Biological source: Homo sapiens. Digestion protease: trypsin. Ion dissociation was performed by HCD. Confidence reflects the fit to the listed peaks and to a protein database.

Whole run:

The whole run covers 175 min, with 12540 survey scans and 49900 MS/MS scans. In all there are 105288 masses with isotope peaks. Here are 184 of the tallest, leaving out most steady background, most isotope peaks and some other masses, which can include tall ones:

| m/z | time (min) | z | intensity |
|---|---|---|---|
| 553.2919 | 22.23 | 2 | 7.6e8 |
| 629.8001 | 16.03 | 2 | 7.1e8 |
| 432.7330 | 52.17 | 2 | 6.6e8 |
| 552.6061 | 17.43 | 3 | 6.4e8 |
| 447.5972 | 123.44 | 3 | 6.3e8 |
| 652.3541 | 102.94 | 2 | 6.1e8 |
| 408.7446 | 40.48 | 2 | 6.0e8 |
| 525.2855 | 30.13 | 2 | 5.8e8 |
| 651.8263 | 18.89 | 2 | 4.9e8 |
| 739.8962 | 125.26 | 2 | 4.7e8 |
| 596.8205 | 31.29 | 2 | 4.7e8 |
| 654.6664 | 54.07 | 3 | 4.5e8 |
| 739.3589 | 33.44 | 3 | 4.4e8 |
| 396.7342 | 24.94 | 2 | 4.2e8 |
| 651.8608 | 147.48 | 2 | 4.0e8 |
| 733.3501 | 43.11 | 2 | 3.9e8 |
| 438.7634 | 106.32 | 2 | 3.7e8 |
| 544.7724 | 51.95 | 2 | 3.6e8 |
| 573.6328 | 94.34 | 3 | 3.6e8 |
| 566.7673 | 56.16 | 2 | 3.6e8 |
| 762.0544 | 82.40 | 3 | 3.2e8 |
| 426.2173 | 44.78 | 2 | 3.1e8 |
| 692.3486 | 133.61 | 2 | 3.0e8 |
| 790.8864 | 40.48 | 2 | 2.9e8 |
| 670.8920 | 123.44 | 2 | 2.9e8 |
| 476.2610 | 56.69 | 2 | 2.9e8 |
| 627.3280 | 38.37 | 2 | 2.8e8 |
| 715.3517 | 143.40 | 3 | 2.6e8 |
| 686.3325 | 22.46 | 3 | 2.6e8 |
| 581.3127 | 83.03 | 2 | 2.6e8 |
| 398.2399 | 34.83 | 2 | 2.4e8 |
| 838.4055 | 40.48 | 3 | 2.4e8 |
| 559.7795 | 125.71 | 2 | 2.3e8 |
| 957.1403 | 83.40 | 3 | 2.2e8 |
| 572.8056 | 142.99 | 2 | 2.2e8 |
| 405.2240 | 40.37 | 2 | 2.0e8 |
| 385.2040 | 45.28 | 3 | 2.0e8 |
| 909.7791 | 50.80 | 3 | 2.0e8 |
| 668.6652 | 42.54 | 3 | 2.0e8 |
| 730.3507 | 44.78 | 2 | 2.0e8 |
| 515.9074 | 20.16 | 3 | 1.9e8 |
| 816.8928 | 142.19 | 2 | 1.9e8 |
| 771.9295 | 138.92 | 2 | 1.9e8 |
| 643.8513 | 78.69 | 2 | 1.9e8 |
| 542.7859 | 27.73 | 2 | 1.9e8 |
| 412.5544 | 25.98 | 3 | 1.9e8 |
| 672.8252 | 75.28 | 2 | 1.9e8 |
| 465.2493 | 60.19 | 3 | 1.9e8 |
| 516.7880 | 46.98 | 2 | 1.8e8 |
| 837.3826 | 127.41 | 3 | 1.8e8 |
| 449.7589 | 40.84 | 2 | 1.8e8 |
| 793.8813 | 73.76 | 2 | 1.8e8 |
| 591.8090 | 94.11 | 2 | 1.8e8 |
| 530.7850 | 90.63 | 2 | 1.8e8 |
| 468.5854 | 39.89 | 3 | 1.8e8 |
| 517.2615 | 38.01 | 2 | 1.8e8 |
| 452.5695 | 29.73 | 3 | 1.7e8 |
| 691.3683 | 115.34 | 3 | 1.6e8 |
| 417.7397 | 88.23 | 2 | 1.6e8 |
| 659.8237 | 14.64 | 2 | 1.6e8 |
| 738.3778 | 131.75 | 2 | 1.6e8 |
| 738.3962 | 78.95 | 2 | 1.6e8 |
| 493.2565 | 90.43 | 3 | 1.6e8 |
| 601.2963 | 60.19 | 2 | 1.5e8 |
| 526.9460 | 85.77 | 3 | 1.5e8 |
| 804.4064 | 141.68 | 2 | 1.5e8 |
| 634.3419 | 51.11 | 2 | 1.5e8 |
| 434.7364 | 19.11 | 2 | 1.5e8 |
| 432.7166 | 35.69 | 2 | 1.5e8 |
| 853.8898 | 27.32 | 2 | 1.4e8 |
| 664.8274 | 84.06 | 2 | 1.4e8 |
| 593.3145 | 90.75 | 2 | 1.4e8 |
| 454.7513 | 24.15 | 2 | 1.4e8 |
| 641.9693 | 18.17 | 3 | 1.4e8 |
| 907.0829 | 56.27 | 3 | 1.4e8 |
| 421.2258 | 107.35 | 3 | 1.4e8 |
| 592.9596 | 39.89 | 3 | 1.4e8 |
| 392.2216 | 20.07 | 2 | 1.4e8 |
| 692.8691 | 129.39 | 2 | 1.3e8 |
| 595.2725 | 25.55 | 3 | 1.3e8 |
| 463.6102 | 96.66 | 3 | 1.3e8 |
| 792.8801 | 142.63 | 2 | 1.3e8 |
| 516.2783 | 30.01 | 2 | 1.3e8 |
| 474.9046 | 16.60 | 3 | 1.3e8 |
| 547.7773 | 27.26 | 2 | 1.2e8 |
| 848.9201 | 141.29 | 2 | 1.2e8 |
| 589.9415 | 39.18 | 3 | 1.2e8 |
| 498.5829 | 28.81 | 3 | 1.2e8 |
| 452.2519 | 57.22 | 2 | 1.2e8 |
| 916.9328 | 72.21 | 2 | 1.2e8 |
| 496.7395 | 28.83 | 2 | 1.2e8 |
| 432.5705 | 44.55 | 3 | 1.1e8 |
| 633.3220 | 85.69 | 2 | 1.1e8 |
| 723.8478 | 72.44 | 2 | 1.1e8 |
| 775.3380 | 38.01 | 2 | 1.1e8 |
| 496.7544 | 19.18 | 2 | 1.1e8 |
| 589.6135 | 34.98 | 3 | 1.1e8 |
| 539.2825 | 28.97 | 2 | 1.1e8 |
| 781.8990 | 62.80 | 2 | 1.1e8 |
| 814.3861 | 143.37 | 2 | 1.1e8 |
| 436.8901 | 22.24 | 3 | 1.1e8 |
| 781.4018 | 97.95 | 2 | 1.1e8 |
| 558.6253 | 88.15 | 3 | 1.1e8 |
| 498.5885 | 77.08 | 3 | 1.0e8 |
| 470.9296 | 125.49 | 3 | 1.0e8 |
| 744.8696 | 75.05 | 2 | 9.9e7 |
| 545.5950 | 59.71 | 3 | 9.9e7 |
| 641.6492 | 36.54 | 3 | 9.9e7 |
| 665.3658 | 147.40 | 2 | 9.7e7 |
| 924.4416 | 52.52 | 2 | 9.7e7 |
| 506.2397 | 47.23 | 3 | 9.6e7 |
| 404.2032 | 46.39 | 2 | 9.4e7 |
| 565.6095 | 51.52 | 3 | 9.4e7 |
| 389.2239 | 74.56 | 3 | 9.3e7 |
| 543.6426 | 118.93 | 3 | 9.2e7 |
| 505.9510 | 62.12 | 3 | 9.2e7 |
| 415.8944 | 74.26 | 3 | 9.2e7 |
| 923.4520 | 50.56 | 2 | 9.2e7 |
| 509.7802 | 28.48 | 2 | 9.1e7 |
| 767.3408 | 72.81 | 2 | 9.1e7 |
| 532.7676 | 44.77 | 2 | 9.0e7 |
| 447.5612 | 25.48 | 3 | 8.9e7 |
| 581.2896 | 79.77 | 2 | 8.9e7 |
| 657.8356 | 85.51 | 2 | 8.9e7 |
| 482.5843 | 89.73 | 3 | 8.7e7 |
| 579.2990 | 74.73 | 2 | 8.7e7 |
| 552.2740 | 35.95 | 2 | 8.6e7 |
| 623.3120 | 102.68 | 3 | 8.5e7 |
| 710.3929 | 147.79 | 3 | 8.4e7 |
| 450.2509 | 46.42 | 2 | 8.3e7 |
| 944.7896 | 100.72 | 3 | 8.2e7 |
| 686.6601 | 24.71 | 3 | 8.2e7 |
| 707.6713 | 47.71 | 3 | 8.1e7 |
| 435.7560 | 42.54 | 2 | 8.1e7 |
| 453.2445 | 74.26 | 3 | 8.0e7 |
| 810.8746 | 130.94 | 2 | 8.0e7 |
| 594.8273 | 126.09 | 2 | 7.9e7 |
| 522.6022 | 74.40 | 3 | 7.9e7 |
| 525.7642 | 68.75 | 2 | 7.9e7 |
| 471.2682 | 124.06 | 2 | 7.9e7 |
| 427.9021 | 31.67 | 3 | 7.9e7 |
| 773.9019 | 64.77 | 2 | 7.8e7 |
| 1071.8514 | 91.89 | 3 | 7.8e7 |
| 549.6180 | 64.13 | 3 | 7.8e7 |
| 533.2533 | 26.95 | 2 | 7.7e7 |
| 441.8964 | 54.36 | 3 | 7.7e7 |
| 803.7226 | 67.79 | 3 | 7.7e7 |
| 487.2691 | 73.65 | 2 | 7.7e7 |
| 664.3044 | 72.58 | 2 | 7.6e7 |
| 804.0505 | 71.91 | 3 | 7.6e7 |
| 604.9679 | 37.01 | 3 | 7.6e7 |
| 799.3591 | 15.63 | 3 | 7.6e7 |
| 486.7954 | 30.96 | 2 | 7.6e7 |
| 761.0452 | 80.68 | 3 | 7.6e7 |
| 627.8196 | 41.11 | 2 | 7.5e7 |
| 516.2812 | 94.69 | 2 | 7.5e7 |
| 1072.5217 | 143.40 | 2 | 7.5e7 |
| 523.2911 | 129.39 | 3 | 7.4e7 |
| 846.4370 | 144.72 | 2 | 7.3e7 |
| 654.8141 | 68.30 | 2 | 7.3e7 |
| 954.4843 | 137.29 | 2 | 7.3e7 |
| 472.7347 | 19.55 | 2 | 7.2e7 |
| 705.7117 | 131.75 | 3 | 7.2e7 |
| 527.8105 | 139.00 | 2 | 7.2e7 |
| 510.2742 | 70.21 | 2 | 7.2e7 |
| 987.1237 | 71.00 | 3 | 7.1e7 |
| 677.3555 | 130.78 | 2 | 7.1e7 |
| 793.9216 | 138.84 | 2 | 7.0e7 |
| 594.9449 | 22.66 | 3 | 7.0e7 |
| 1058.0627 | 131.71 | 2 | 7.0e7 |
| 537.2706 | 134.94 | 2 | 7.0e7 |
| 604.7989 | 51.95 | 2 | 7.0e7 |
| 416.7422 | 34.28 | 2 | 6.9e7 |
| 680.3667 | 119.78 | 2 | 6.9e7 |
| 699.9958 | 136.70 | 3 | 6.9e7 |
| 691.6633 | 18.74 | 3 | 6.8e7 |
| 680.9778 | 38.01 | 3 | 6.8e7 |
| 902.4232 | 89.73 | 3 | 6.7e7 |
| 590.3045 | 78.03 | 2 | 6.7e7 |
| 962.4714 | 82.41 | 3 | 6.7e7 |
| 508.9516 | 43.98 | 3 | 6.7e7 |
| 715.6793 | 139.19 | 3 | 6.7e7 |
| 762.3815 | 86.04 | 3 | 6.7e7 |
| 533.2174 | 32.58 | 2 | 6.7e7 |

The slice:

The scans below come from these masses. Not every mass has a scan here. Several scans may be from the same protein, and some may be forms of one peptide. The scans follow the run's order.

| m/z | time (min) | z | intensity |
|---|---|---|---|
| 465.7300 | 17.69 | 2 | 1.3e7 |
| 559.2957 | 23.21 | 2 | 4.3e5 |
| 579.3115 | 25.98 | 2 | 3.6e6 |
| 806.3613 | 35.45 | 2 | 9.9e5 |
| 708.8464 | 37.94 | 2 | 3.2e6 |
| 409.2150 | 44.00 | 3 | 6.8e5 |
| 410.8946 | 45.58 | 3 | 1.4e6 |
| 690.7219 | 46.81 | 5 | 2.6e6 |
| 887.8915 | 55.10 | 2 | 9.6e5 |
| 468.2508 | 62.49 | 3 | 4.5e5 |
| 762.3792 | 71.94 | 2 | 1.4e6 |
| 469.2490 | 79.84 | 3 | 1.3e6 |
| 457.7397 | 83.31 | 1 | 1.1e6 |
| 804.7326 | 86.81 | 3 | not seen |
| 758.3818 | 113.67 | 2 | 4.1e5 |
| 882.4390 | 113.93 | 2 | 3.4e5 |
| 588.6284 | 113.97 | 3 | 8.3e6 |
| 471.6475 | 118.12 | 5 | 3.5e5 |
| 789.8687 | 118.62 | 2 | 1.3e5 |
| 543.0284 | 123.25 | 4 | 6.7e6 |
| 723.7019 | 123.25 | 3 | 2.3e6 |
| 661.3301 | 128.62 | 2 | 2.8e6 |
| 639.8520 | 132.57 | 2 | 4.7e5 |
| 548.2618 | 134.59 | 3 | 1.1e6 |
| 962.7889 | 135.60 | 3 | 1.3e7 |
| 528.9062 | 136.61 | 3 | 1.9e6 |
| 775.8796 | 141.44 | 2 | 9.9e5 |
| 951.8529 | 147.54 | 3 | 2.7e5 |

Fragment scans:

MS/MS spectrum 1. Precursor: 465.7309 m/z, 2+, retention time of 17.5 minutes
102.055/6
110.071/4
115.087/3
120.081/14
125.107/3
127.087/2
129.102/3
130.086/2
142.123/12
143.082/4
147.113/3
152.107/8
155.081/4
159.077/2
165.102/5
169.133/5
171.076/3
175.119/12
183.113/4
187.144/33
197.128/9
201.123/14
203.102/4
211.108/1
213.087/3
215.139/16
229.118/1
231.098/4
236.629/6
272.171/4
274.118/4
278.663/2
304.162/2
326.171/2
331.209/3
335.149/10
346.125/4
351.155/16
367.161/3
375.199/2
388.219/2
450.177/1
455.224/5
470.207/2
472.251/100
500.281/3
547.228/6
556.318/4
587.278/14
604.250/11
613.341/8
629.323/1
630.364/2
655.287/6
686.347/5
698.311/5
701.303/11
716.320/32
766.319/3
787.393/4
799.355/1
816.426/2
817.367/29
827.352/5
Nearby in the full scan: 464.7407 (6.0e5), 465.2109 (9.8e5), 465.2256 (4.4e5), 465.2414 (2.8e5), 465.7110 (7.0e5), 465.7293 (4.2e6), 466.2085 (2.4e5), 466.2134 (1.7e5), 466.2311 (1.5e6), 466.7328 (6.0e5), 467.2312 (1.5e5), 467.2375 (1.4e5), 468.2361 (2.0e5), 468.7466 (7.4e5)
Candidates, best first:
  LTEDPAER [very strong, 99%]
Protein: Choline dehydrogenase, mitochondrial (CHDH, Q8NE62)
Fragment assignments: 175.119 = y1, 304.162 = y2, 375.199 = y3, 472.251 = y4, 236.629 = y4(2+), 587.278 = y5, 716.320 = y6, 817.367 = y7, 215.139 = b2, 455.224 = y4-NH3, 698.311 = y6-H2O, 799.355 = y7-H2O, 197.128 = b2-H2O, 326.171 = b3-H2O, 187.144 = a2, 203.102 = TE-CO internal, 213.087 = DP internal, 231.098 = TE internal, 346.125 = TED internal, 102.055 = imm(E)
Probably co-isolated: EVPGPDC[Carbamidomethyl]R, 2+, precursor 465.21. Ions: 229.118 = b2, 335.149 = y2, 450.177 = y3, 547.228 = y4, 604.250 = y5, 701.303 = y6

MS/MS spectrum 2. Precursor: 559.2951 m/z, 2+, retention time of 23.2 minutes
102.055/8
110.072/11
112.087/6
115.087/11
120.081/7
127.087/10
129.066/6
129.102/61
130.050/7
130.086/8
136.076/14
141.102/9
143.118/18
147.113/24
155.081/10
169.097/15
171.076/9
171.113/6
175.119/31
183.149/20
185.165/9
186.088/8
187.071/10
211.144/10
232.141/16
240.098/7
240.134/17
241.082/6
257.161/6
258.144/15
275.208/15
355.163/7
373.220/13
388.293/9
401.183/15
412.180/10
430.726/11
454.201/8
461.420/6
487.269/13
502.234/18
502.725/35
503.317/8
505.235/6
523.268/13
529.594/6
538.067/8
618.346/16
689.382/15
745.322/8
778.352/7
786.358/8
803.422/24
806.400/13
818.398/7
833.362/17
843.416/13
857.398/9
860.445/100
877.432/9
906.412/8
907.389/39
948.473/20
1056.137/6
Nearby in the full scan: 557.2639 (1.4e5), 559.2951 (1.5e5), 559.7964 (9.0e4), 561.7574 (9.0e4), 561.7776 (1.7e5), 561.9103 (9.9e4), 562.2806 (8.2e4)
Candidates, best first:
  SGIGNADDLKK [very strong, 99%]
Protein: Choline dehydrogenase, mitochondrial (CHDH, Q8NE62)
Fragment assignments: 147.113 = y1, 275.208 = y2, 388.293 = y3, 503.317 = y4, 618.346 = y5, 689.382 = y6, 803.422 = y7, 860.445 = y8, 430.726 = y8(2+), 487.269 = y9(2+), 258.144 = b3, 129.102 = y1-H2O, 130.086 = y1-NH3, 843.416 = y8-NH3, 240.134 = b3-H2O, 412.180 = b5-NH3

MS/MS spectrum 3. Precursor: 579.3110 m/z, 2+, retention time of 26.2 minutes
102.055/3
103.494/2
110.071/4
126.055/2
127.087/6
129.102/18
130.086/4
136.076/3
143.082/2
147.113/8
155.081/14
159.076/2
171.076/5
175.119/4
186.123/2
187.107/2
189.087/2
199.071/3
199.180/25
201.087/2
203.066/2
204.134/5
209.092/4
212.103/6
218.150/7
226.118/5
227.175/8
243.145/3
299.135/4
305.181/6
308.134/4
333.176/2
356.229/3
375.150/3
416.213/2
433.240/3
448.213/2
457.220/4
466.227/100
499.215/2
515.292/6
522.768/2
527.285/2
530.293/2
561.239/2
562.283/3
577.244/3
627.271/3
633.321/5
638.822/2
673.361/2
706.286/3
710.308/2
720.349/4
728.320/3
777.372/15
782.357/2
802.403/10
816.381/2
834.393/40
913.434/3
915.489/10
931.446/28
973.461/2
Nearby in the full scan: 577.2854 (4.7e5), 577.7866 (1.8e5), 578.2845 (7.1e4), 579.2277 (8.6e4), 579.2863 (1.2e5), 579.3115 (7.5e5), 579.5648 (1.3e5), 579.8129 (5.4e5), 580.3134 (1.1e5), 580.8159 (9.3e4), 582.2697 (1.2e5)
Candidates, best first:
  ILPGGSAEQTGK [very strong, 99%]
Protein: Protein piccolo (PCLO, Q9Y6V0)
Fragment assignments: 147.113 = y1, 204.134 = y2, 305.181 = y3, 433.240 = y4, 562.283 = y5, 633.321 = y6, 720.349 = y7, 777.372 = y8, 834.393 = y9, 931.446 = y10, 466.227 = y10(2+), 522.768 = y11(2+), 227.175 = b2, 129.102 = y1-H2O, 130.086 = y1-NH3, 186.123 = y2-H2O, 187.107 = y2-NH3, 416.213 = y4-NH3, 816.381 = y9-H2O, 913.434 = y10-H2O, 457.220 = y10-H2O(2+), 199.180 = a2, 127.087 = PG-CO internal, 155.081 = PG internal, 159.076 = SA internal, 201.087 = AE internal, 212.103 = PGG internal, 299.135 = PGGS internal, 499.215 = PGGSAE internal, 102.055 = imm(E)

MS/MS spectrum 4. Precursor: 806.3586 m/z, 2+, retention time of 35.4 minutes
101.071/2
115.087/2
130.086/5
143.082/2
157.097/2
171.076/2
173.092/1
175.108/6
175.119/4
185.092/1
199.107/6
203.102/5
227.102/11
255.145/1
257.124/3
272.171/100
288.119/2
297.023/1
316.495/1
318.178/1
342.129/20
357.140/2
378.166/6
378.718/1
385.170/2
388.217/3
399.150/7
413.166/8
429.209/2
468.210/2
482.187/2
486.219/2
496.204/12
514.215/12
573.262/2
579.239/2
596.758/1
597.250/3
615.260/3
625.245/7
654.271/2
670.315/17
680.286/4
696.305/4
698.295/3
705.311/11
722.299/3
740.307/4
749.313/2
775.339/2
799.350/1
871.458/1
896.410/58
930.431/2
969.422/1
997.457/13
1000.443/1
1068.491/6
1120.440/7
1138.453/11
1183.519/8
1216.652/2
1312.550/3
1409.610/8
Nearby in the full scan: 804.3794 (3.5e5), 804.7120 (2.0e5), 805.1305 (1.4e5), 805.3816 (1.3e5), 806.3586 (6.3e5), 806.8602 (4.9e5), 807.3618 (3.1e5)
Candidates, best first:
  TTPEDATPEPGEDPR [very strong, 99%]
Protein: Guanine nucleotide-binding protein G(s) subunit alpha isoforms short (GNAS, P63092)
Fragment assignments: 175.119 = y1, 272.171 = y2, 573.262 = y5, 670.315 = y6, 799.350 = y7, 896.410 = y8, 997.457 = y9, 1068.491 = y10, 1183.519 = y11, 1409.610 = y13, 705.311 = y13(2+), 203.102 = b2, 615.260 = b6, 255.145 = y2-NH3, 696.305 = y13-H2O(2+), 185.092 = b2-H2O, 597.250 = b6-H2O, 698.295 = b7-H2O, 175.108 = a2, 173.092 = AT internal, 199.107 = TP internal, 227.102 = PE internal, 288.119 = DAT internal, 342.129 = PED internal, 385.170 = DATP internal, 399.150 = PGED internal, 413.166 = PEDA internal, 496.204 = PGEDP internal, 514.215 = PEDAT internal, 625.245 = PEPGED internal

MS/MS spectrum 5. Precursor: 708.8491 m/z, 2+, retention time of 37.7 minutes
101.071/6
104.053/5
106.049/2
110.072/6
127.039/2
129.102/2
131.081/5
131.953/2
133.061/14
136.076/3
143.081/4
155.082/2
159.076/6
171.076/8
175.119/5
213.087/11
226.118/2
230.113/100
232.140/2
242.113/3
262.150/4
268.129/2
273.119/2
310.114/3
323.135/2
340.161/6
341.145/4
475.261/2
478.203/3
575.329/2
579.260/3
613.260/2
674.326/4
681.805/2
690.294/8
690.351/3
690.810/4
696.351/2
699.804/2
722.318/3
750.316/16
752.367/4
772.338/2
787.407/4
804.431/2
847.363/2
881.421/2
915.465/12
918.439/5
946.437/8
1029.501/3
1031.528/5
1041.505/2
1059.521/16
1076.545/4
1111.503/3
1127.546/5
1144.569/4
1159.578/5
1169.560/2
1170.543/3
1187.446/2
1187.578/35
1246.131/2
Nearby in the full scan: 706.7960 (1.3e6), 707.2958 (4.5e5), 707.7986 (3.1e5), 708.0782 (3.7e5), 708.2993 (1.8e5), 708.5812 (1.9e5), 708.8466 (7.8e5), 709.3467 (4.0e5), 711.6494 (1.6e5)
Candidates, best first:
  SANPQDHPVIQPN [very strong, 99%]
Protein: Choline dehydrogenase, mitochondrial (CHDH, Q8NE62)
Fragment assignments: 133.061 = y1, 230.113 = y2, 804.431 = y7, 1144.569 = y10, 159.076 = b2, 273.119 = b3, 613.260 = b6, 750.316 = b7, 847.363 = b8, 946.437 = b9, 1059.521 = b10, 1187.578 = b11, 213.087 = y2-NH3, 340.161 = y3-H2O, 341.145 = y3-NH3, 787.407 = y7-NH3, 1029.501 = y9-H2O, 1127.546 = y10-NH3, 1041.505 = b10-H2O, 1169.560 = b11-H2O, 1170.543 = b11-NH3, 131.081 = a2, 722.318 = a7, 918.439 = a9, 1031.528 = a10, 1159.578 = a11, 226.118 = PQ internal, 478.203 = PQDH internal, 674.326 = PQDHPV internal, 101.071 = imm(Q), 110.072 = imm(H)

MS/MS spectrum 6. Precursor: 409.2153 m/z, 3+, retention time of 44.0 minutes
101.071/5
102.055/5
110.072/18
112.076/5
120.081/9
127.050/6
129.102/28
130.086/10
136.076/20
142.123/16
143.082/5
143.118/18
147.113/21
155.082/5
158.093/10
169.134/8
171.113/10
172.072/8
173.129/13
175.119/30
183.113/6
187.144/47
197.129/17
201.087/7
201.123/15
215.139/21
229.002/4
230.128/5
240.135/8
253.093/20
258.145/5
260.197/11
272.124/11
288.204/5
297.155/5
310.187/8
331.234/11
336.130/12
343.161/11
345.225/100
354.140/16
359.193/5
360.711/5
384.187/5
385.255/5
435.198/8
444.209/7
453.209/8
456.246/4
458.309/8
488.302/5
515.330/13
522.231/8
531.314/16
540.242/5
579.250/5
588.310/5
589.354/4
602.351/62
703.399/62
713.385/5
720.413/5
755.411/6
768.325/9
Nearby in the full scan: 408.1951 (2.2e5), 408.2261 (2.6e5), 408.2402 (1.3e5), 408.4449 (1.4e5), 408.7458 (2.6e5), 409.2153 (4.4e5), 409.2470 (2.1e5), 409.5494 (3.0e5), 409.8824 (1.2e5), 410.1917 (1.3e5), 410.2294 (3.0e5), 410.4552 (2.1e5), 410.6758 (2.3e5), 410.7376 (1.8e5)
Candidates, best first:
  DHTVSGNGLGIR [very strong, 99%]
Protein: Protein piccolo (PCLO, Q9Y6V0)
Fragment assignments: 175.119 = y1, 288.204 = y2, 345.225 = y3, 458.309 = y4, 515.330 = y5, 253.093 = b2, 127.050 = b2(2+), 354.140 = b3, 453.209 = b4, 540.242 = b5, 768.325 = b8, 158.093 = y1-NH3, 755.411 = y8-H2O, 336.130 = b3-H2O, 435.198 = b4-H2O, 522.231 = b5-H2O, 579.250 = b6-H2O, 110.072 = imm(H)

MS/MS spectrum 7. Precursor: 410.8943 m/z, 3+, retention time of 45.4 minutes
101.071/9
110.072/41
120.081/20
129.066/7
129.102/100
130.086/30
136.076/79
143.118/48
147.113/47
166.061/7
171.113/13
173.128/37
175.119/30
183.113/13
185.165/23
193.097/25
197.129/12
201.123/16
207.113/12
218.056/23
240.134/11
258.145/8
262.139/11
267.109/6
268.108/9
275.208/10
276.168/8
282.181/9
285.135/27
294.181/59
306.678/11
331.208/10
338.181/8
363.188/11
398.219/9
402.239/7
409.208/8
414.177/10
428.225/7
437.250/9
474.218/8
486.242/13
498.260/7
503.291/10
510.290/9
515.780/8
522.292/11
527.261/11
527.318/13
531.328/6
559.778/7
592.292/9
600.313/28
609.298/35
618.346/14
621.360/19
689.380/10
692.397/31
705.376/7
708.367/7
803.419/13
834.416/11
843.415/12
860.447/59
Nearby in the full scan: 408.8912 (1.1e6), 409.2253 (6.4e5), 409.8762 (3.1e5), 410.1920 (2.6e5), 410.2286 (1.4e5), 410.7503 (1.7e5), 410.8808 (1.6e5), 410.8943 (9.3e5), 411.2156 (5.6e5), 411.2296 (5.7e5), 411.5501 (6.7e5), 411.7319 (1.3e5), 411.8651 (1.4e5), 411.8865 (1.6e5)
Compared with scan 2, this peptide measures about 113.09 Da heavier. Shared peaks include that scan's y1, y2, y5, y6, y7 and y8.
Candidates, best first:
  LSGIGNADDLKK [very strong, 99%]
Protein: Choline dehydrogenase, mitochondrial (CHDH, Q8NE62)
Fragment assignments: 147.113 = y1, 275.208 = y2, 618.346 = y5, 689.380 = y6, 803.419 = y7, 860.447 = y8, 515.780 = y10(2+), 201.123 = b2, 258.145 = b3, 129.102 = y1-H2O, 130.086 = y1-NH3, 843.415 = y8-NH3, 183.113 = b2-H2O, 240.134 = b3-H2O, 173.128 = a2

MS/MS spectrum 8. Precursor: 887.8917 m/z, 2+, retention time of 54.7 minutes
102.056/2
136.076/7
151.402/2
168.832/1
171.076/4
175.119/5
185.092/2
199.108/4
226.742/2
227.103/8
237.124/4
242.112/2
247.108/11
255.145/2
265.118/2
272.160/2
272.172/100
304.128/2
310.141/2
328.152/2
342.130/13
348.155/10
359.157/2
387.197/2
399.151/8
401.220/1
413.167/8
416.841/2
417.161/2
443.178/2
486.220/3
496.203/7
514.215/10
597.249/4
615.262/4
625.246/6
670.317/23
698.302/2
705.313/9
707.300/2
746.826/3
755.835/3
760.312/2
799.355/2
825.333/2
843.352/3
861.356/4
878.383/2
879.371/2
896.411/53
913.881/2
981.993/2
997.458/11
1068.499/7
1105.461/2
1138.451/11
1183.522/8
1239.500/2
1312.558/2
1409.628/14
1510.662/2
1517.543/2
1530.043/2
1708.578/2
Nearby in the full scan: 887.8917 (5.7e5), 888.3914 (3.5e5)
Compared with scan 4, this peptide measures about 163.07 Da heavier. The peaks in common include scan 4's y6, y7, y8, y9, y10, y11, y13 and y13(2+).
Candidates, best first:
  YTTPEDATPEPGEDPR [very strong, 99%]
Protein: Guanine nucleotide-binding protein G(s) subunit alpha isoforms short (GNAS, P63092)
Fragment assignments: 175.119 = y1, 272.172 = y2, 387.197 = y3, 670.317 = y6, 799.355 = y7, 896.411 = y8, 997.458 = y9, 1068.499 = y10, 1183.522 = y11, 1312.558 = y12, 1409.628 = y13, 705.313 = y13(2+), 1510.662 = y14, 755.835 = y14(2+), 265.118 = b2, 707.300 = b6, 879.371 = b8, 1105.461 = b10, 255.145 = y2-NH3, 746.826 = y14-H2O(2+), 247.108 = b2-H2O, 348.155 = b3-H2O, 760.312 = b7-H2O, 861.356 = b8-H2O, 237.124 = a2, 199.108 = TP internal, 227.103 = PE internal, 310.141 = TPE-H2O internal, 328.152 = TPE internal, 342.130 = PED internal, 399.151 = PGED internal, 413.167 = PEDA internal, 417.161 = EDAT internal, 443.178 = TPED internal, 496.203 = PGEDP internal, 514.215 = PEDAT internal, 625.246 = PEPGED internal, 102.056 = imm(E), 136.076 = imm(Y)

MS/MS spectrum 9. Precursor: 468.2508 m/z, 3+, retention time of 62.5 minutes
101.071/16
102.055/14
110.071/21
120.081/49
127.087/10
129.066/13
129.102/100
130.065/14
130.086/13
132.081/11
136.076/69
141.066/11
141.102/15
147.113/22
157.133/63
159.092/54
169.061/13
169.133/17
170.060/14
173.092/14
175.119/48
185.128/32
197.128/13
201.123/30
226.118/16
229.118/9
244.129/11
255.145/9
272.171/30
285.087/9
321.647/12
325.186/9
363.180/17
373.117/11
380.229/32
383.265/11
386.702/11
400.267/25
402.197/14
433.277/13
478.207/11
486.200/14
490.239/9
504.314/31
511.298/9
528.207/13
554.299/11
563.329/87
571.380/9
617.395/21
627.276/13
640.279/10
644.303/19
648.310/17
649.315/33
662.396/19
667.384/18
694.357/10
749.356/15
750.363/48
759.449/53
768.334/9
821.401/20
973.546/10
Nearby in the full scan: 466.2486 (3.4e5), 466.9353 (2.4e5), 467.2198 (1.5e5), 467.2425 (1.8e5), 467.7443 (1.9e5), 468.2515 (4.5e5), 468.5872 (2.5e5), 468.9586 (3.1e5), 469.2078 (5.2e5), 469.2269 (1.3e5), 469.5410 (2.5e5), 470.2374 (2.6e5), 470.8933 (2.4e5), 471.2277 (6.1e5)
Candidates, best first:
  WDKDVPVYKPR [strong, 90%]
Protein: Choline dehydrogenase, mitochondrial (CHDH, Q8NE62)
Fragment assignments: 175.119 = y1, 272.171 = y2, 400.267 = y3, 563.329 = y4, 662.396 = y5, 759.449 = y6, 380.229 = y6(2+), 973.546 = y8, 325.186 = y8(3+), 644.303 = b5, 255.145 = y2-NH3, 528.207 = b4-NH3, 627.276 = b5-NH3, 136.076 = imm(Y), 159.092 = imm(W)

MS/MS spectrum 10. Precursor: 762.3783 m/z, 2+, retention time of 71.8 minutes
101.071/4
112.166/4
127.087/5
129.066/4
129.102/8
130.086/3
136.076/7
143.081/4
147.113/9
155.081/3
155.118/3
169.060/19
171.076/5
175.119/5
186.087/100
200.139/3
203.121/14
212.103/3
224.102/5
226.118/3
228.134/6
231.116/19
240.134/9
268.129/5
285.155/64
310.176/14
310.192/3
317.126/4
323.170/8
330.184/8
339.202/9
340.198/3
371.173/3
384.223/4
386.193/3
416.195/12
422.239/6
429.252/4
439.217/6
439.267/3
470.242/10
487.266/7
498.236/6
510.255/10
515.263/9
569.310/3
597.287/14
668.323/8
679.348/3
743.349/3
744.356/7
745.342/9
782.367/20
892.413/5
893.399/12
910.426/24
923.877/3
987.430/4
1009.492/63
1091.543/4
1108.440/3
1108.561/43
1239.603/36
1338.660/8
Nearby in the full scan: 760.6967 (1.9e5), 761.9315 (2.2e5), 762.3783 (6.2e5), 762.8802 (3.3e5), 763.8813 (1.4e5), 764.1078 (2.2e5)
Candidates, best first:
  GQVMVVQNASAEYK [very strong, 99%]
Protein: Protein piccolo (PCLO, Q9Y6V0)
Fragment assignments: 147.113 = y1, 310.176 = y2, 439.217 = y3, 510.255 = y4, 597.287 = y5, 668.323 = y6, 782.367 = y7, 910.426 = y8, 1009.492 = y9, 1108.561 = y10, 1239.603 = y11, 1338.660 = y12, 186.087 = b2, 285.155 = b3, 416.195 = b4, 515.263 = b5, 129.102 = y1-H2O, 130.086 = y1-NH3, 892.413 = y8-H2O, 893.399 = y8-NH3, 1091.543 = y10-NH3, 169.060 = b2-NH3, 268.129 = b3-NH3, 498.236 = b5-NH3, 487.266 = a5, 200.139 = QV-CO internal, 203.121 = VM-CO internal, 228.134 = QV internal, 231.116 = VM internal, 330.184 = VMV internal, 429.252 = VMVV internal, 101.071 = imm(Q), 136.076 = imm(Y)

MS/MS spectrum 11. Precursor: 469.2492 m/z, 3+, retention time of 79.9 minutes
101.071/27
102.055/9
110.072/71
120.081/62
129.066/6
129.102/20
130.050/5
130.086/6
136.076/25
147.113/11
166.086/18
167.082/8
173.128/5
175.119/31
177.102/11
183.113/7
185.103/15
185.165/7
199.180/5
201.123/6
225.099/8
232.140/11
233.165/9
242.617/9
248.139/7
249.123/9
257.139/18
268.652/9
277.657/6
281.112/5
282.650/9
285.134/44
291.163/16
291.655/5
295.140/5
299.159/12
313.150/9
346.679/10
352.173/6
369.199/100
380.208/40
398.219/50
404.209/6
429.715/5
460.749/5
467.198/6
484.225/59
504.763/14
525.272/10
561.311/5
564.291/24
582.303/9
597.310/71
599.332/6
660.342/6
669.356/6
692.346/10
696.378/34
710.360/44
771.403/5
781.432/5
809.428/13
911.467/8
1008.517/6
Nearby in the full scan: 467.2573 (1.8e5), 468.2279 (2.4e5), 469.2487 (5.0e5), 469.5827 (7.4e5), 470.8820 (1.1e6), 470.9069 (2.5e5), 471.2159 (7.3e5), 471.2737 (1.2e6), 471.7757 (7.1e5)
Candidates, best first:
  HFLPSQVIDHGR [very strong, 99%]
Protein: Choline dehydrogenase, mitochondrial (CHDH, Q8NE62)
Fragment assignments: 175.119 = y1, 232.140 = y2, 369.199 = y3, 185.103 = y3(2+), 484.225 = y4, 242.617 = y4(2+), 597.310 = y5, 299.159 = y5(2+), 696.378 = y6, 911.467 = y8, 1008.517 = y9, 504.763 = y9(2+), 561.311 = y10(2+), 285.134 = b2, 398.219 = b3, 248.139 = b4(2+), 582.303 = b5, 291.655 = b5(2+), 710.360 = b6, 809.428 = b7, 352.173 = y3-NH3, 467.198 = y4-NH3, 404.209 = y7-NH3(2+), 380.208 = b3-H2O, 564.291 = b5-H2O, 282.650 = b5-H2O(2+), 692.346 = b6-H2O, 346.679 = b6-H2O(2+), 257.139 = a2, 781.432 = a7, 295.140 = PSQ-H2O internal, 313.150 = PSQ internal, 101.071 = imm(Q), 110.072 = imm(H), 120.081 = imm(F)

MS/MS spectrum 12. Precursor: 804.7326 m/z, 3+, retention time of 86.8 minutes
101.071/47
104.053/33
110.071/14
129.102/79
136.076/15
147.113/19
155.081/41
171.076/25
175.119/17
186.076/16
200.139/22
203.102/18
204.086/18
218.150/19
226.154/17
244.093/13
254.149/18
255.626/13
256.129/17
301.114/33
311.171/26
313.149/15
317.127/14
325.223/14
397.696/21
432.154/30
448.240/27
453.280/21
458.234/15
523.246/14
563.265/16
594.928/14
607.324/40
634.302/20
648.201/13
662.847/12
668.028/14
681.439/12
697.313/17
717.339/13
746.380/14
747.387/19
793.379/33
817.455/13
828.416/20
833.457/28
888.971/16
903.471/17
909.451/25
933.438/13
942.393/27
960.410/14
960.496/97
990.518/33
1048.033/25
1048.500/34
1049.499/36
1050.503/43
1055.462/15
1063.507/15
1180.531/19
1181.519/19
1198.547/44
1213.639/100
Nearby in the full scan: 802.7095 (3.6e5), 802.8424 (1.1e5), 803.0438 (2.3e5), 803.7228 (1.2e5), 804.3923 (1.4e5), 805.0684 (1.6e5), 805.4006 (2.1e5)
Candidates, best first:
  MGQN[Deamidated]GQEPVKQPGVGVGLADTEAK with an M+1 precursor [strong, 90%]
Protein: Protein piccolo (PCLO, Q9Y6V0)
Fragment assignments: 147.113 = y1, 218.150 = y2, 448.240 = y4, 563.265 = y5, 634.302 = y6, 747.387 = y7, 903.471 = y9, 960.496 = y10, 1213.639 = y13, 607.324 = y13(2+), 833.457 = y17(2+), 990.518 = y20(2+), 1048.033 = y21(2+), 317.127 = b3, 432.154 = b4, 942.393 = b9, 1198.547 = b11, 129.102 = y1-H2O, 200.139 = y2-H2O, 888.971 = y18-H2O(2+), 1180.531 = b11-H2O, 1181.519 = b11-NH3, 717.339 = b14-H2O(2+), 155.081 = PG internal, 244.093 = QN[Deamidated] internal, 254.149 = PGV internal, 301.114 = GQN[Deamidated] internal, 311.171 = PGVG internal, 325.223 = PVK internal, 453.280 = PVKQ internal, 101.071 = imm(Q), 104.053 = imm(M)

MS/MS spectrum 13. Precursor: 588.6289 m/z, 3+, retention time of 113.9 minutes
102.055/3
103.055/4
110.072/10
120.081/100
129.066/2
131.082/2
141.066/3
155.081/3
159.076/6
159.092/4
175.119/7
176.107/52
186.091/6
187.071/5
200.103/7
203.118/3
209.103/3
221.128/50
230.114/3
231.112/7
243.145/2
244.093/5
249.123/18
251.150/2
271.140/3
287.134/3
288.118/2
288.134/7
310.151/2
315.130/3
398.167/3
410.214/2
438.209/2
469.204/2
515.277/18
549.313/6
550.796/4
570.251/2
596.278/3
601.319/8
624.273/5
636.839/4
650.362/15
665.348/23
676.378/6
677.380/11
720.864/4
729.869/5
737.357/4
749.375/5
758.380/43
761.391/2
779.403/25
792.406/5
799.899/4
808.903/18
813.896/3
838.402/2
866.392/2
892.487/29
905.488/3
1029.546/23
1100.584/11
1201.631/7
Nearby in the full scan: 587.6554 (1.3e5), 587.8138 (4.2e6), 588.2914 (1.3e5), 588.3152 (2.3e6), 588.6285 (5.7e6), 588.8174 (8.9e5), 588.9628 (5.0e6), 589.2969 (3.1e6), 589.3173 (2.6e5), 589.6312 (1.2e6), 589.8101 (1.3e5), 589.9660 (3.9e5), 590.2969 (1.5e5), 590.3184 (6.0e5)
Candidates, best first:
  FTGEGATAHLETGGFIR [very strong, 99%]
Protein: Choline dehydrogenase, mitochondrial (CHDH, Q8NE62)
Fragment assignments: 175.119 = y1, 549.313 = y5, 650.362 = y6, 779.403 = y7, 892.487 = y8, 1029.546 = y9, 515.277 = y9(2+), 1100.584 = y10, 550.796 = y10(2+), 1201.631 = y11, 601.319 = y11(2+), 636.839 = y12(2+), 665.348 = y13(2+), 729.869 = y14(2+), 758.380 = y15(2+), 808.903 = y16(2+), 249.123 = b2, 761.391 = y7-H2O, 720.864 = y14-H2O(2+), 749.375 = y15-H2O(2+), 799.899 = y16-H2O(2+), 231.112 = b2-H2O, 288.134 = b3-H2O, 221.128 = a2, 129.066 = GA internal, 131.082 = TG-CO internal, 141.066 = TG-H2O internal, 159.076 = TG internal, 187.071 = GE internal, 209.103 = AH internal, 230.114 = GAT internal, 244.093 = GEG internal, 251.150 = HL internal, 288.118 = TGE internal, 310.151 = TAH internal, 315.130 = GEGA internal, 102.055 = imm(E), 110.072 = imm(H), 120.081 = imm(F)

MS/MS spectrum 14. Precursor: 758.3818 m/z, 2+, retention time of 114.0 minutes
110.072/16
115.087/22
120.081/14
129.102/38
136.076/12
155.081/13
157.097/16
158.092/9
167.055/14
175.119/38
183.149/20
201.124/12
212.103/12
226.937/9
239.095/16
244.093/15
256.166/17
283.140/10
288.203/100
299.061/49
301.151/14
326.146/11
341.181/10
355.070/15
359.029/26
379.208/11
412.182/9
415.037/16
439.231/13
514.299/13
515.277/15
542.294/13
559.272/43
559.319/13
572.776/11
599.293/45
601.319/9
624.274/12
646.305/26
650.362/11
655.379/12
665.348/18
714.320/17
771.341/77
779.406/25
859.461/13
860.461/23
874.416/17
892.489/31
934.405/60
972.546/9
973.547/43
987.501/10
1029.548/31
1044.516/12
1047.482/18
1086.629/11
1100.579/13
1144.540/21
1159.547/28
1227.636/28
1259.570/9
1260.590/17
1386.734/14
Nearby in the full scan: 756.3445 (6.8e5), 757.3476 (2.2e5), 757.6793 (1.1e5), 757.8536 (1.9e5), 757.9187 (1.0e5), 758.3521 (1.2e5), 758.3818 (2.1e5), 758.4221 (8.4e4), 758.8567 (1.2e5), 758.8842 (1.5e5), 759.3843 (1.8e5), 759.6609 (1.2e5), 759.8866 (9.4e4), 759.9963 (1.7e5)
Compared with scan 13, this peptide measures about 248.12 Da lighter. Recurring here: that scan's y6, y7, y8, y9, y9(2+), y10, y11(2+) and y13(2+).
Candidates, best first:
  GEGATAHLETGGFIR [very strong, 99%]
Protein: Choline dehydrogenase, mitochondrial (CHDH, Q8NE62)
Fragment assignments: 175.119 = y1, 288.203 = y2, 650.362 = y6, 779.406 = y7, 892.489 = y8, 1029.548 = y9, 515.277 = y9(2+), 1100.579 = y10, 601.319 = y11(2+), 665.348 = y13(2+), 244.093 = b3, 624.274 = b7, 158.092 = y1-NH3, 301.151 = GATA internal, 110.072 = imm(H), 120.081 = imm(F)

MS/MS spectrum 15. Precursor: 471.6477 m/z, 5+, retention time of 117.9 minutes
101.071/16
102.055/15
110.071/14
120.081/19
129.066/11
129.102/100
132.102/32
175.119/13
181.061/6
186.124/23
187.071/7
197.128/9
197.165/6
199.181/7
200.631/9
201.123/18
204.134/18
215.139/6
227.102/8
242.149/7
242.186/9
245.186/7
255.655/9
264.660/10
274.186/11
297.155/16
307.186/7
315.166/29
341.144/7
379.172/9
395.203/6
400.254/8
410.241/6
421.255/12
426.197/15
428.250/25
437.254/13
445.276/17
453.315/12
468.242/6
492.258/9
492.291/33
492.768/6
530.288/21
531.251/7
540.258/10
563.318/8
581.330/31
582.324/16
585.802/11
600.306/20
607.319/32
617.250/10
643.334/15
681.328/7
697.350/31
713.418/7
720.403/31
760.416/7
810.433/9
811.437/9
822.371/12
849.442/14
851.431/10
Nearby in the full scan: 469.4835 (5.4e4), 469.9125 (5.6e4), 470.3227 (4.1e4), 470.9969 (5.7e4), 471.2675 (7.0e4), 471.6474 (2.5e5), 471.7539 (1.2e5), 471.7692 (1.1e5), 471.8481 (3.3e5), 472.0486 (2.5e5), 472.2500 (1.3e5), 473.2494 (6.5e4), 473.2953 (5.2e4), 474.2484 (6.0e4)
Candidates, best first:
  GKELQPGSHIQSDKEIDAFVR [very strong, 99%]
Protein: Choline dehydrogenase, mitochondrial (CHDH, Q8NE62)
Fragment assignments: 175.119 = y1, 274.186 = y2, 421.255 = y3, 492.291 = y4, 607.319 = y5, 720.403 = y6, 849.442 = y7, 851.431 = y15(2+), 600.306 = y16(3+), 186.124 = b2, 315.166 = b3, 428.250 = b4, 297.155 = b3-H2O, 410.241 = b4-H2O, 400.254 = a4, 468.242 = parent-NH3(5+), 379.172 = PGSH internal, 395.203 = GSHI internal, 492.258 = PGSHI internal, 101.071 = imm(Q), 102.055 = imm(E), 110.071 = imm(H), 120.081 = imm(F)

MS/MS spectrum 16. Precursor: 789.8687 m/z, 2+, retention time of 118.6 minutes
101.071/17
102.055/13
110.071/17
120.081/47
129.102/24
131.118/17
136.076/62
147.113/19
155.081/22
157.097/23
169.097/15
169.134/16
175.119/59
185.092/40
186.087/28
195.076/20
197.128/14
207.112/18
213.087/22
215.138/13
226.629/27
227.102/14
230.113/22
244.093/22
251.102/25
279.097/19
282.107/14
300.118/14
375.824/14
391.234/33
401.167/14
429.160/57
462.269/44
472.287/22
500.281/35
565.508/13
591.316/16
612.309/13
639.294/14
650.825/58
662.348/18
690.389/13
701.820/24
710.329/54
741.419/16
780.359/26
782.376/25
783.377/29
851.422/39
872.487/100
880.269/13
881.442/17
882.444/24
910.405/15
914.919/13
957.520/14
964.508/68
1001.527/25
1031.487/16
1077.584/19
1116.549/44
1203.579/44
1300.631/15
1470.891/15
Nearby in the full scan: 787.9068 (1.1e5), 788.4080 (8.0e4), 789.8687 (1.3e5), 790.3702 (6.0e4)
Candidates, best first:
  YDPSDEPIAEAPFK [very strong, 99%]
Protein: Mitogen-activated protein kinase 1 (MAPK1, P28482)
Fragment assignments: 147.113 = y1, 391.234 = y3, 462.269 = y4, 591.316 = y5, 662.348 = y6, 872.487 = y8, 1001.527 = y9, 1116.549 = y10, 1203.579 = y11, 1300.631 = y12, 650.825 = y12(2+), 279.097 = b2, 129.102 = y1-H2O, 251.102 = a2, 282.107 = DPS-H2O internal, 300.118 = DPS internal, 429.160 = PSDE internal, 639.294 = PSDEPI internal, 102.055 = imm(E), 120.081 = imm(F), 136.076 = imm(Y)

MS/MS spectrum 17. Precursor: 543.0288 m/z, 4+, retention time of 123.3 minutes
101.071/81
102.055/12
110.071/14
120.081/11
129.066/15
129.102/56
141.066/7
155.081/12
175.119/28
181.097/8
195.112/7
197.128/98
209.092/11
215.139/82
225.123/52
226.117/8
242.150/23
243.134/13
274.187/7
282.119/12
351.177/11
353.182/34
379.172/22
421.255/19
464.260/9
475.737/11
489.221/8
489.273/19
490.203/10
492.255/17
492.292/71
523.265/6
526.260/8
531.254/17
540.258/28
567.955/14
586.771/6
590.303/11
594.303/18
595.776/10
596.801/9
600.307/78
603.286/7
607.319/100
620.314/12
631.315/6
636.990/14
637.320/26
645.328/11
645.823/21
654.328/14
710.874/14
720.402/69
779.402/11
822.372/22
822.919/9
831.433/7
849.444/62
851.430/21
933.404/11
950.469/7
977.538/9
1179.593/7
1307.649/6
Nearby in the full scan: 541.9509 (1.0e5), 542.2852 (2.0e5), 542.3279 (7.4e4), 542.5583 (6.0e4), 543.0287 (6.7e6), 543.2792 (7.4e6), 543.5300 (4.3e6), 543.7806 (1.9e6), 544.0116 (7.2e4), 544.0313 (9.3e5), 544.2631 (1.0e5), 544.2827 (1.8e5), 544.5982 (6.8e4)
Against scan 15, the neutral mass is about 185.12 Da lighter. The peaks in common include that scan's y2, y3, y4, y5, y6, y7, y15(2+) and y16(3+). Moved by the same mass: that scan's b4 to 243.134 (b2 here).
Candidates, best first:
  ELQPGSHIQSDKEIDAFVR [very strong, 99%]
Protein: Choline dehydrogenase, mitochondrial (CHDH, Q8NE62)
Fragment assignments: 175.119 = y1, 274.187 = y2, 421.255 = y3, 492.292 = y4, 607.319 = y5, 720.402 = y6, 849.444 = y7, 977.538 = y8, 489.273 = y8(2+), 1179.593 = y10, 590.303 = y10(2+), 1307.649 = y11, 654.328 = y11(2+), 710.874 = y12(2+), 779.402 = y13(2+), 822.919 = y14(2+), 851.430 = y15(2+), 567.955 = y15(3+), 600.307 = y16(3+), 243.134 = b2, 831.433 = y7-H2O, 645.328 = y11-H2O(2+), 645.823 = y11-NH3(2+), 225.123 = b2-H2O, 353.182 = b3-H2O, 102.055 = a1, 215.139 = a2, 155.081 = PG internal, 226.117 = QP internal, 242.150 = LQ internal, 282.119 = GSH internal, 379.172 = PGSH internal, 492.255 = PGSHI internal, 620.314 = PGSHIQ internal, 101.071 = imm(Q), 110.071 = imm(H), 120.081 = imm(F)

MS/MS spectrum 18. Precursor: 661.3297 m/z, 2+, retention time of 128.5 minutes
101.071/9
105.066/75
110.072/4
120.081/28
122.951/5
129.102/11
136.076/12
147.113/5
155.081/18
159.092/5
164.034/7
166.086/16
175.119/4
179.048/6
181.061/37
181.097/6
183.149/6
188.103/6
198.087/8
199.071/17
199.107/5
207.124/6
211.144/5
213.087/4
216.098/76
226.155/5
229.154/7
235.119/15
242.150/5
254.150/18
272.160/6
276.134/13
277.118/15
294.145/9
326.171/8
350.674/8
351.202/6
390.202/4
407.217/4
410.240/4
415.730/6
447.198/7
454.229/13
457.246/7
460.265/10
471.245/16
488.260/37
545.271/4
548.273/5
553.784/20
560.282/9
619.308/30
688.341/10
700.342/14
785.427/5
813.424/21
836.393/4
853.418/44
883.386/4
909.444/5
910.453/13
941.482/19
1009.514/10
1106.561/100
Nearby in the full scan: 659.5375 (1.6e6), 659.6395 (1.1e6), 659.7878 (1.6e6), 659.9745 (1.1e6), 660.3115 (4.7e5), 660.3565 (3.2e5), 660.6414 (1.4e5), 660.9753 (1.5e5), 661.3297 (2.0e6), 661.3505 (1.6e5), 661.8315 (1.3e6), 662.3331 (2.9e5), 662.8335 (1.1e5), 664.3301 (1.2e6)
Candidates, best first:
  SQPGVPHPDIQF [very strong, 99%]
Protein: Choline dehydrogenase, mitochondrial (CHDH, Q8NE62)
Fragment assignments: 166.086 = y1, 294.145 = y2, 619.308 = y5, 853.418 = y7, 1009.514 = y9, 1106.561 = y10, 553.784 = y10(2+), 216.098 = b2, 276.134 = y2-H2O, 277.118 = y2-NH3, 390.202 = y3-NH3, 836.393 = y7-NH3, 545.271 = y10-NH3(2+), 198.087 = b2-H2O, 199.071 = b2-NH3, 188.103 = a2, 155.081 = PG internal, 207.124 = PH-CO internal, 213.087 = PD internal, 235.119 = PH internal, 242.150 = IQ internal, 254.150 = PGV internal, 326.171 = PDI internal, 351.202 = PGVP internal, 447.198 = PHPD internal, 454.229 = PDIQ internal, 488.260 = PGVPH internal, 560.282 = PHPDI internal, 688.341 = PHPDIQ internal, 101.071 = imm(Q), 110.072 = imm(H), 120.081 = imm(F)

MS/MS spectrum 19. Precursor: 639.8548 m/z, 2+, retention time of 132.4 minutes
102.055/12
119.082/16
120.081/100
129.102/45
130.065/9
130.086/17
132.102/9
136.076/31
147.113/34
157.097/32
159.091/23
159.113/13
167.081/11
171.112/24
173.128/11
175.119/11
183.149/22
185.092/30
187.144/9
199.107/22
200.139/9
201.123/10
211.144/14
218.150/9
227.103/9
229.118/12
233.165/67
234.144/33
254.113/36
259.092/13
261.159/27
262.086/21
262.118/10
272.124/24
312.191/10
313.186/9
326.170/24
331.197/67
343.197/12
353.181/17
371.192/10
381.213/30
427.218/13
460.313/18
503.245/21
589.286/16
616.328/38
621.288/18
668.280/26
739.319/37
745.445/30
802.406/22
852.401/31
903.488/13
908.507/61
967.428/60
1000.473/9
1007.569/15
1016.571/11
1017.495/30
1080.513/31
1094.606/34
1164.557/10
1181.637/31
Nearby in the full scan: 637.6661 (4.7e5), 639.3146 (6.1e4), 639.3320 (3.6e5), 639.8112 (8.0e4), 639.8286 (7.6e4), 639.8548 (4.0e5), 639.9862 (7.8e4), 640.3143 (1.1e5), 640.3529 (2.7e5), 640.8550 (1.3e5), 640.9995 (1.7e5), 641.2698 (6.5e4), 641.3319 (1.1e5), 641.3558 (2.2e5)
Candidates, best first:
  PSSVYGLDLSIK [strong, 90%]
Protein: Protein piccolo (PCLO, Q9Y6V0)
Fragment assignments: 147.113 = y1, 460.313 = y4, 745.445 = y7, 908.507 = y8, 1007.569 = y9, 1094.606 = y10, 1181.637 = y11, 185.092 = b2, 272.124 = b3, 371.192 = b4, 129.102 = y1-H2O, 130.086 = y1-NH3, 167.081 = b2-H2O, 254.113 = b3-H2O, 353.181 = b4-H2O, 157.097 = a2, 343.197 = a4, 136.076 = imm(Y)

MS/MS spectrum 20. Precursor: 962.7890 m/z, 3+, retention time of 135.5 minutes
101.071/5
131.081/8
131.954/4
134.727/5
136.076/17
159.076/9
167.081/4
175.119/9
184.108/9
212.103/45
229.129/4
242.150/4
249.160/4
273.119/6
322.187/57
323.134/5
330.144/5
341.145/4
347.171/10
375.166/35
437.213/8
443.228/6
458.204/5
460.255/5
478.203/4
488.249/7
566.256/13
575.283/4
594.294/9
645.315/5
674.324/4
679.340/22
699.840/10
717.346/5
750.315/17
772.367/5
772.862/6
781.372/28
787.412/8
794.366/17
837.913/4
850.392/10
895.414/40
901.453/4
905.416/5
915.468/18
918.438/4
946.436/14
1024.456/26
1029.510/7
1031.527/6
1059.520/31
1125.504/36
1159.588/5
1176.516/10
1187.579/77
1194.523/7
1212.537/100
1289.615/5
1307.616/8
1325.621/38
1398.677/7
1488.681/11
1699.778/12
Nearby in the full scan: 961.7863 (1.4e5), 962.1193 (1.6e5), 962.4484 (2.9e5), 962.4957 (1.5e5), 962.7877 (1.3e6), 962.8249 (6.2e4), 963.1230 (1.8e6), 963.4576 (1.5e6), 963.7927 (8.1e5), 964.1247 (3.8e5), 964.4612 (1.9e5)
Relative to scan 5, this peptide measures about 1469.66 Da heavier. Shared peaks include that scan's b2, b3, b7, b9, b10 and b11. Moved by the same mass: that scan's y2 to 1699.778 (y14 here).
Candidates, best first:
  SANPQDHPVIQPNYLSTETDIEDFR [very strong, 99%]
Protein: Choline dehydrogenase, mitochondrial (CHDH, Q8NE62)
Fragment assignments: 175.119 = y1, 322.187 = y2, 437.213 = y3, 566.256 = y4, 679.340 = y5, 794.366 = y6, 895.414 = y7, 1024.456 = y8, 1125.504 = y9, 1212.537 = y10, 1325.621 = y11, 1488.681 = y12, 1699.778 = y14, 850.392 = y14(2+), 1307.616 = y22(2+), 159.076 = b2, 273.119 = b3, 750.315 = b7, 946.436 = b9, 1059.520 = b10, 1187.579 = b11, 594.294 = b11(2+), 1398.677 = b13, 699.840 = b13(2+), 781.372 = b14(2+), 837.913 = b15(2+), 1194.523 = y10-H2O, 905.416 = y15-H2O(2+), 772.367 = b14-H2O(2+), 772.862 = b14-NH3(2+), 131.081 = a2, 918.438 = a9, 1031.527 = a10, 1159.588 = a11, 184.108 = NP-CO internal, 212.103 = NP internal, 242.150 = IQ internal, 341.145 = PQD internal, 375.166 = PNY internal, 478.203 = PQDH internal, 488.249 = PNYL internal, 575.283 = PNYLS internal, 674.324 = PQDHPV internal, 101.071 = imm(Q), 136.076 = imm(Y)

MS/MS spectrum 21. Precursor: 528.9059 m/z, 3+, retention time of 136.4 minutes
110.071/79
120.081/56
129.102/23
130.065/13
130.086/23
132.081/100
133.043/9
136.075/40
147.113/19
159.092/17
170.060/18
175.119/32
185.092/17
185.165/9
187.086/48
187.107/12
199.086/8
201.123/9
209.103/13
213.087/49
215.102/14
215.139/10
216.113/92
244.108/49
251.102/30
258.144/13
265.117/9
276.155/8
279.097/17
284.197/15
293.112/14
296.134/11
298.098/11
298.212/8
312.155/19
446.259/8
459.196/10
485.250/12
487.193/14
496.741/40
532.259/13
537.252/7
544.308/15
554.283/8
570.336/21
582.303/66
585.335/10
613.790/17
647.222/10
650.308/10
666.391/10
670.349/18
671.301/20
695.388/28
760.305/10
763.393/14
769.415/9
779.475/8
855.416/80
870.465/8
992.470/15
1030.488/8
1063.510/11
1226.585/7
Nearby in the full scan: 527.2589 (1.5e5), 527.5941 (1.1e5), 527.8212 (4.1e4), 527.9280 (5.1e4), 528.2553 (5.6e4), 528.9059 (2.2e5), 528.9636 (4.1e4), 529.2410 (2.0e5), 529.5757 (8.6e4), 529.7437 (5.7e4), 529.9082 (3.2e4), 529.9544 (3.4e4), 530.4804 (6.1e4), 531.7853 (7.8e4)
Candidates, best first:
  GWDYAHC[Carbamidomethyl]LPYFR [very strong, 99%]
Protein: Choline dehydrogenase, mitochondrial (CHDH, Q8NE62)
Fragment assignments: 175.119 = y1, 485.250 = y3, 582.303 = y4, 695.388 = y5, 855.416 = y6, 992.470 = y7, 496.741 = y7(2+), 1063.510 = y8, 532.259 = y8(2+), 1226.585 = y9, 613.790 = y9(2+), 671.301 = y10(2+), 244.108 = b2, 216.113 = a2, 209.103 = AH internal, 251.102 = DY-CO internal, 279.097 = DY internal, 298.098 = HC[Carbamidomethyl] internal, 487.193 = DYAH internal, 110.071 = imm(H), 120.081 = imm(F), 133.043 = imm(C(cam)), 136.075 = imm(Y), 159.092 = imm(W)

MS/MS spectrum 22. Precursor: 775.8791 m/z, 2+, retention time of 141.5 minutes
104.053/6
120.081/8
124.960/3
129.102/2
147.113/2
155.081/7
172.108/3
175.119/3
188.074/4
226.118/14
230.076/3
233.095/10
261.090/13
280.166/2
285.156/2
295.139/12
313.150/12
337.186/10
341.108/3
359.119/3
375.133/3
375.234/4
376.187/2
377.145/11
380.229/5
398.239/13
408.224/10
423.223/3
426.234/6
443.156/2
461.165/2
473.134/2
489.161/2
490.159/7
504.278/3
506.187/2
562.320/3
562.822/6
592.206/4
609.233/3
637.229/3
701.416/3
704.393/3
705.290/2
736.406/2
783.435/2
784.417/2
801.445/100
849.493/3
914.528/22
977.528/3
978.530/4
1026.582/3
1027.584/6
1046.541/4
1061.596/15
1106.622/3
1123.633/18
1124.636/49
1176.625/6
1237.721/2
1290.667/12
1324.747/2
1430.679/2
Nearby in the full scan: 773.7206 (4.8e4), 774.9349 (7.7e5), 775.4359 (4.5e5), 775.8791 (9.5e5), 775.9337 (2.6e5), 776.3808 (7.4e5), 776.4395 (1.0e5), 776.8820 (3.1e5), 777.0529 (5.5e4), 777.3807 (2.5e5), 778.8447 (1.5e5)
Candidates, best first:
  MENDFLPSLELSR [very strong, 99%]
Protein: Inositol polyphosphate 5-phosphatase OCRL (OCRL, Q01968)
Fragment assignments: 175.119 = y1, 375.234 = y3, 504.278 = y4, 704.393 = y6, 801.445 = y7, 914.528 = y8, 1061.596 = y9, 1176.625 = y10, 1290.667 = y11, 261.090 = b2, 375.133 = b3, 490.159 = b4, 637.229 = b5, 783.435 = y7-H2O, 784.417 = y7-NH3, 473.134 = b4-NH3, 233.095 = a2, 609.233 = a5, 230.076 = ND internal, 341.108 = END-H2O internal, 359.119 = END internal, 376.187 = DFL internal, 377.145 = NDF internal, 506.187 = ENDF internal, 104.053 = imm(M), 120.081 = imm(F)

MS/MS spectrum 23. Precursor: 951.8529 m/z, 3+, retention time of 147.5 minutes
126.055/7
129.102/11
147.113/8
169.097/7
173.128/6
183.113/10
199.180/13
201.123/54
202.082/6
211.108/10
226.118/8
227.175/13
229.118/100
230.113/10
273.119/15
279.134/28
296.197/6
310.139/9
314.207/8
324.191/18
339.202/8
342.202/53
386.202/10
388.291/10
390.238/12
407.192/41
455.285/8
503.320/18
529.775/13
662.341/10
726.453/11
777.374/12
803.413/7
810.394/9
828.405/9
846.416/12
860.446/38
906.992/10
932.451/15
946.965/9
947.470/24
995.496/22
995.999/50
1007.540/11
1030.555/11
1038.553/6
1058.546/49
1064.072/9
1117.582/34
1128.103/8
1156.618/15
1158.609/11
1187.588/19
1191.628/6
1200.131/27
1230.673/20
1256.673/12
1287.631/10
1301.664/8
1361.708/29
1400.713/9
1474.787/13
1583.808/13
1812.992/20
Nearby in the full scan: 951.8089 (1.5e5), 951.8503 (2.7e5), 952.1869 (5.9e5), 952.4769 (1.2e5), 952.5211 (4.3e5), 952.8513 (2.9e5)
Compared with scan 2, this peptide measures about 1735.96 Da heavier. The peaks in common include scan 2's y1, y3, y4 and y8.
Candidates, best first:
  EVILSGGAINSPQLLMLSGIGNADDLKK [very strong, 99%]
Protein: Choline dehydrogenase, mitochondrial (CHDH, Q8NE62)
Fragment assignments: 147.113 = y1, 388.291 = y3, 503.320 = y4, 860.446 = y8, 1030.555 = y10, 1117.582 = y11, 1230.673 = y12, 1361.708 = y13, 1474.787 = y14, 1812.992 = y17, 906.992 = y17(2+), 1007.540 = y19(2+), 1064.072 = y20(2+), 1128.103 = y22(2+), 1156.618 = y23(2+), 1200.131 = y24(2+), 1256.673 = y25(2+), 229.118 = b2, 342.202 = b3, 455.285 = b4, 129.102 = y1-H2O, 1191.628 = y24-NH3(2+), 211.108 = b2-H2O, 324.191 = b3-H2O, 201.123 = a2, 314.207 = a3, 199.180 = IL-CO internal, 202.082 = NS internal, 226.118 = PQ internal, 227.175 = IL internal, 273.119 = SGGA internal, 339.202 = PQL internal, 386.202 = AINS internal

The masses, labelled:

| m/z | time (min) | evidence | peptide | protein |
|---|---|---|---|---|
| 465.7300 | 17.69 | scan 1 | LTEDPAER | CHDH |
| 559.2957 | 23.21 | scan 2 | SGIGNADDLKK | CHDH |
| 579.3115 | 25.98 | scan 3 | ILPGGSAEQTGK | PCLO |
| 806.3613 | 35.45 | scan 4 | TTPEDATPEPGEDPR | GNAS |
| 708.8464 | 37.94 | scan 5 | SANPQDHPVIQPN | CHDH |
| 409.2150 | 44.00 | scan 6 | DHTVSGNGLGIR | PCLO |
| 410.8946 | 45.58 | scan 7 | LSGIGNADDLKK | CHDH |
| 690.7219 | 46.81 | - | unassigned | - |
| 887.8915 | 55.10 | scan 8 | YTTPEDATPEPGEDPR | GNAS |
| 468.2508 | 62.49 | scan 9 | WDKDVPVYKPR | CHDH |
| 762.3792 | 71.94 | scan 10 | GQVMVVQNASAEYK | PCLO |
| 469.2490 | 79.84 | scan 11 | HFLPSQVIDHGR | CHDH |
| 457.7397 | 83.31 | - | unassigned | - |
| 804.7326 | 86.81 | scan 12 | MGQN[Deamidated]GQEPVKQPGVGVGLADTEAK with an M+1 precursor | PCLO |
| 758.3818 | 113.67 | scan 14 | GEGATAHLETGGFIR | CHDH |
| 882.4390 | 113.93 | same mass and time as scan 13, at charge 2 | FTGEGATAHLETGGFIR | CHDH |
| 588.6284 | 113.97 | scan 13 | FTGEGATAHLETGGFIR | CHDH |
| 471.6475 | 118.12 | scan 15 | GKELQPGSHIQSDKEIDAFVR | CHDH |
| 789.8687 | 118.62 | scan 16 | YDPSDEPIAEAPFK | MAPK1 |
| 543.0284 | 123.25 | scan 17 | ELQPGSHIQSDKEIDAFVR | CHDH |
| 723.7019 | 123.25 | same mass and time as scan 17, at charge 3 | ELQPGSHIQSDKEIDAFVR | CHDH |
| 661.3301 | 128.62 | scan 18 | SQPGVPHPDIQF | CHDH |
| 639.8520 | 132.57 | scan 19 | PSSVYGLDLSIK | PCLO |
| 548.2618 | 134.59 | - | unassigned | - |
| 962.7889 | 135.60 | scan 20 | SANPQDHPVIQPNYLSTETDIEDFR | CHDH |
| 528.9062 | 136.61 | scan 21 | GWDYAHC[Carbamidomethyl]LPYFR | CHDH |
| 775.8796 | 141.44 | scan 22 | MENDFLPSLELSR | OCRL |
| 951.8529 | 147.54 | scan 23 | EVILSGGAINSPQLLMLSGIGNADDLKK | CHDH |

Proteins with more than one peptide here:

- Scans 1, 2, 5, 7, 9, 11, 13, 14, 15, 17, 18, 20, 21 and 23: 14 peptides of Choline dehydrogenase, mitochondrial (CHDH, Q8NE62). These scans cover residues 59-66, 157-168, 291-318, 372-412, 439-463, 483-503 and 578-588 of its 594 residues.
- Scans 3, 6, 10, 12 and 19: 5 peptides of Protein piccolo (PCLO, Q9Y6V0). These scans cover residues 4295-4306, 4505-4516, 4537-4548, 4741-4754 and 4981-5004 of its 5142 residues.
- Scans 4 and 8: 2 peptides of Guanine nucleotide-binding protein G(s) subunit alpha isoforms short (GNAS, P63092). These scans cover residues 318-333 of its 394 residues.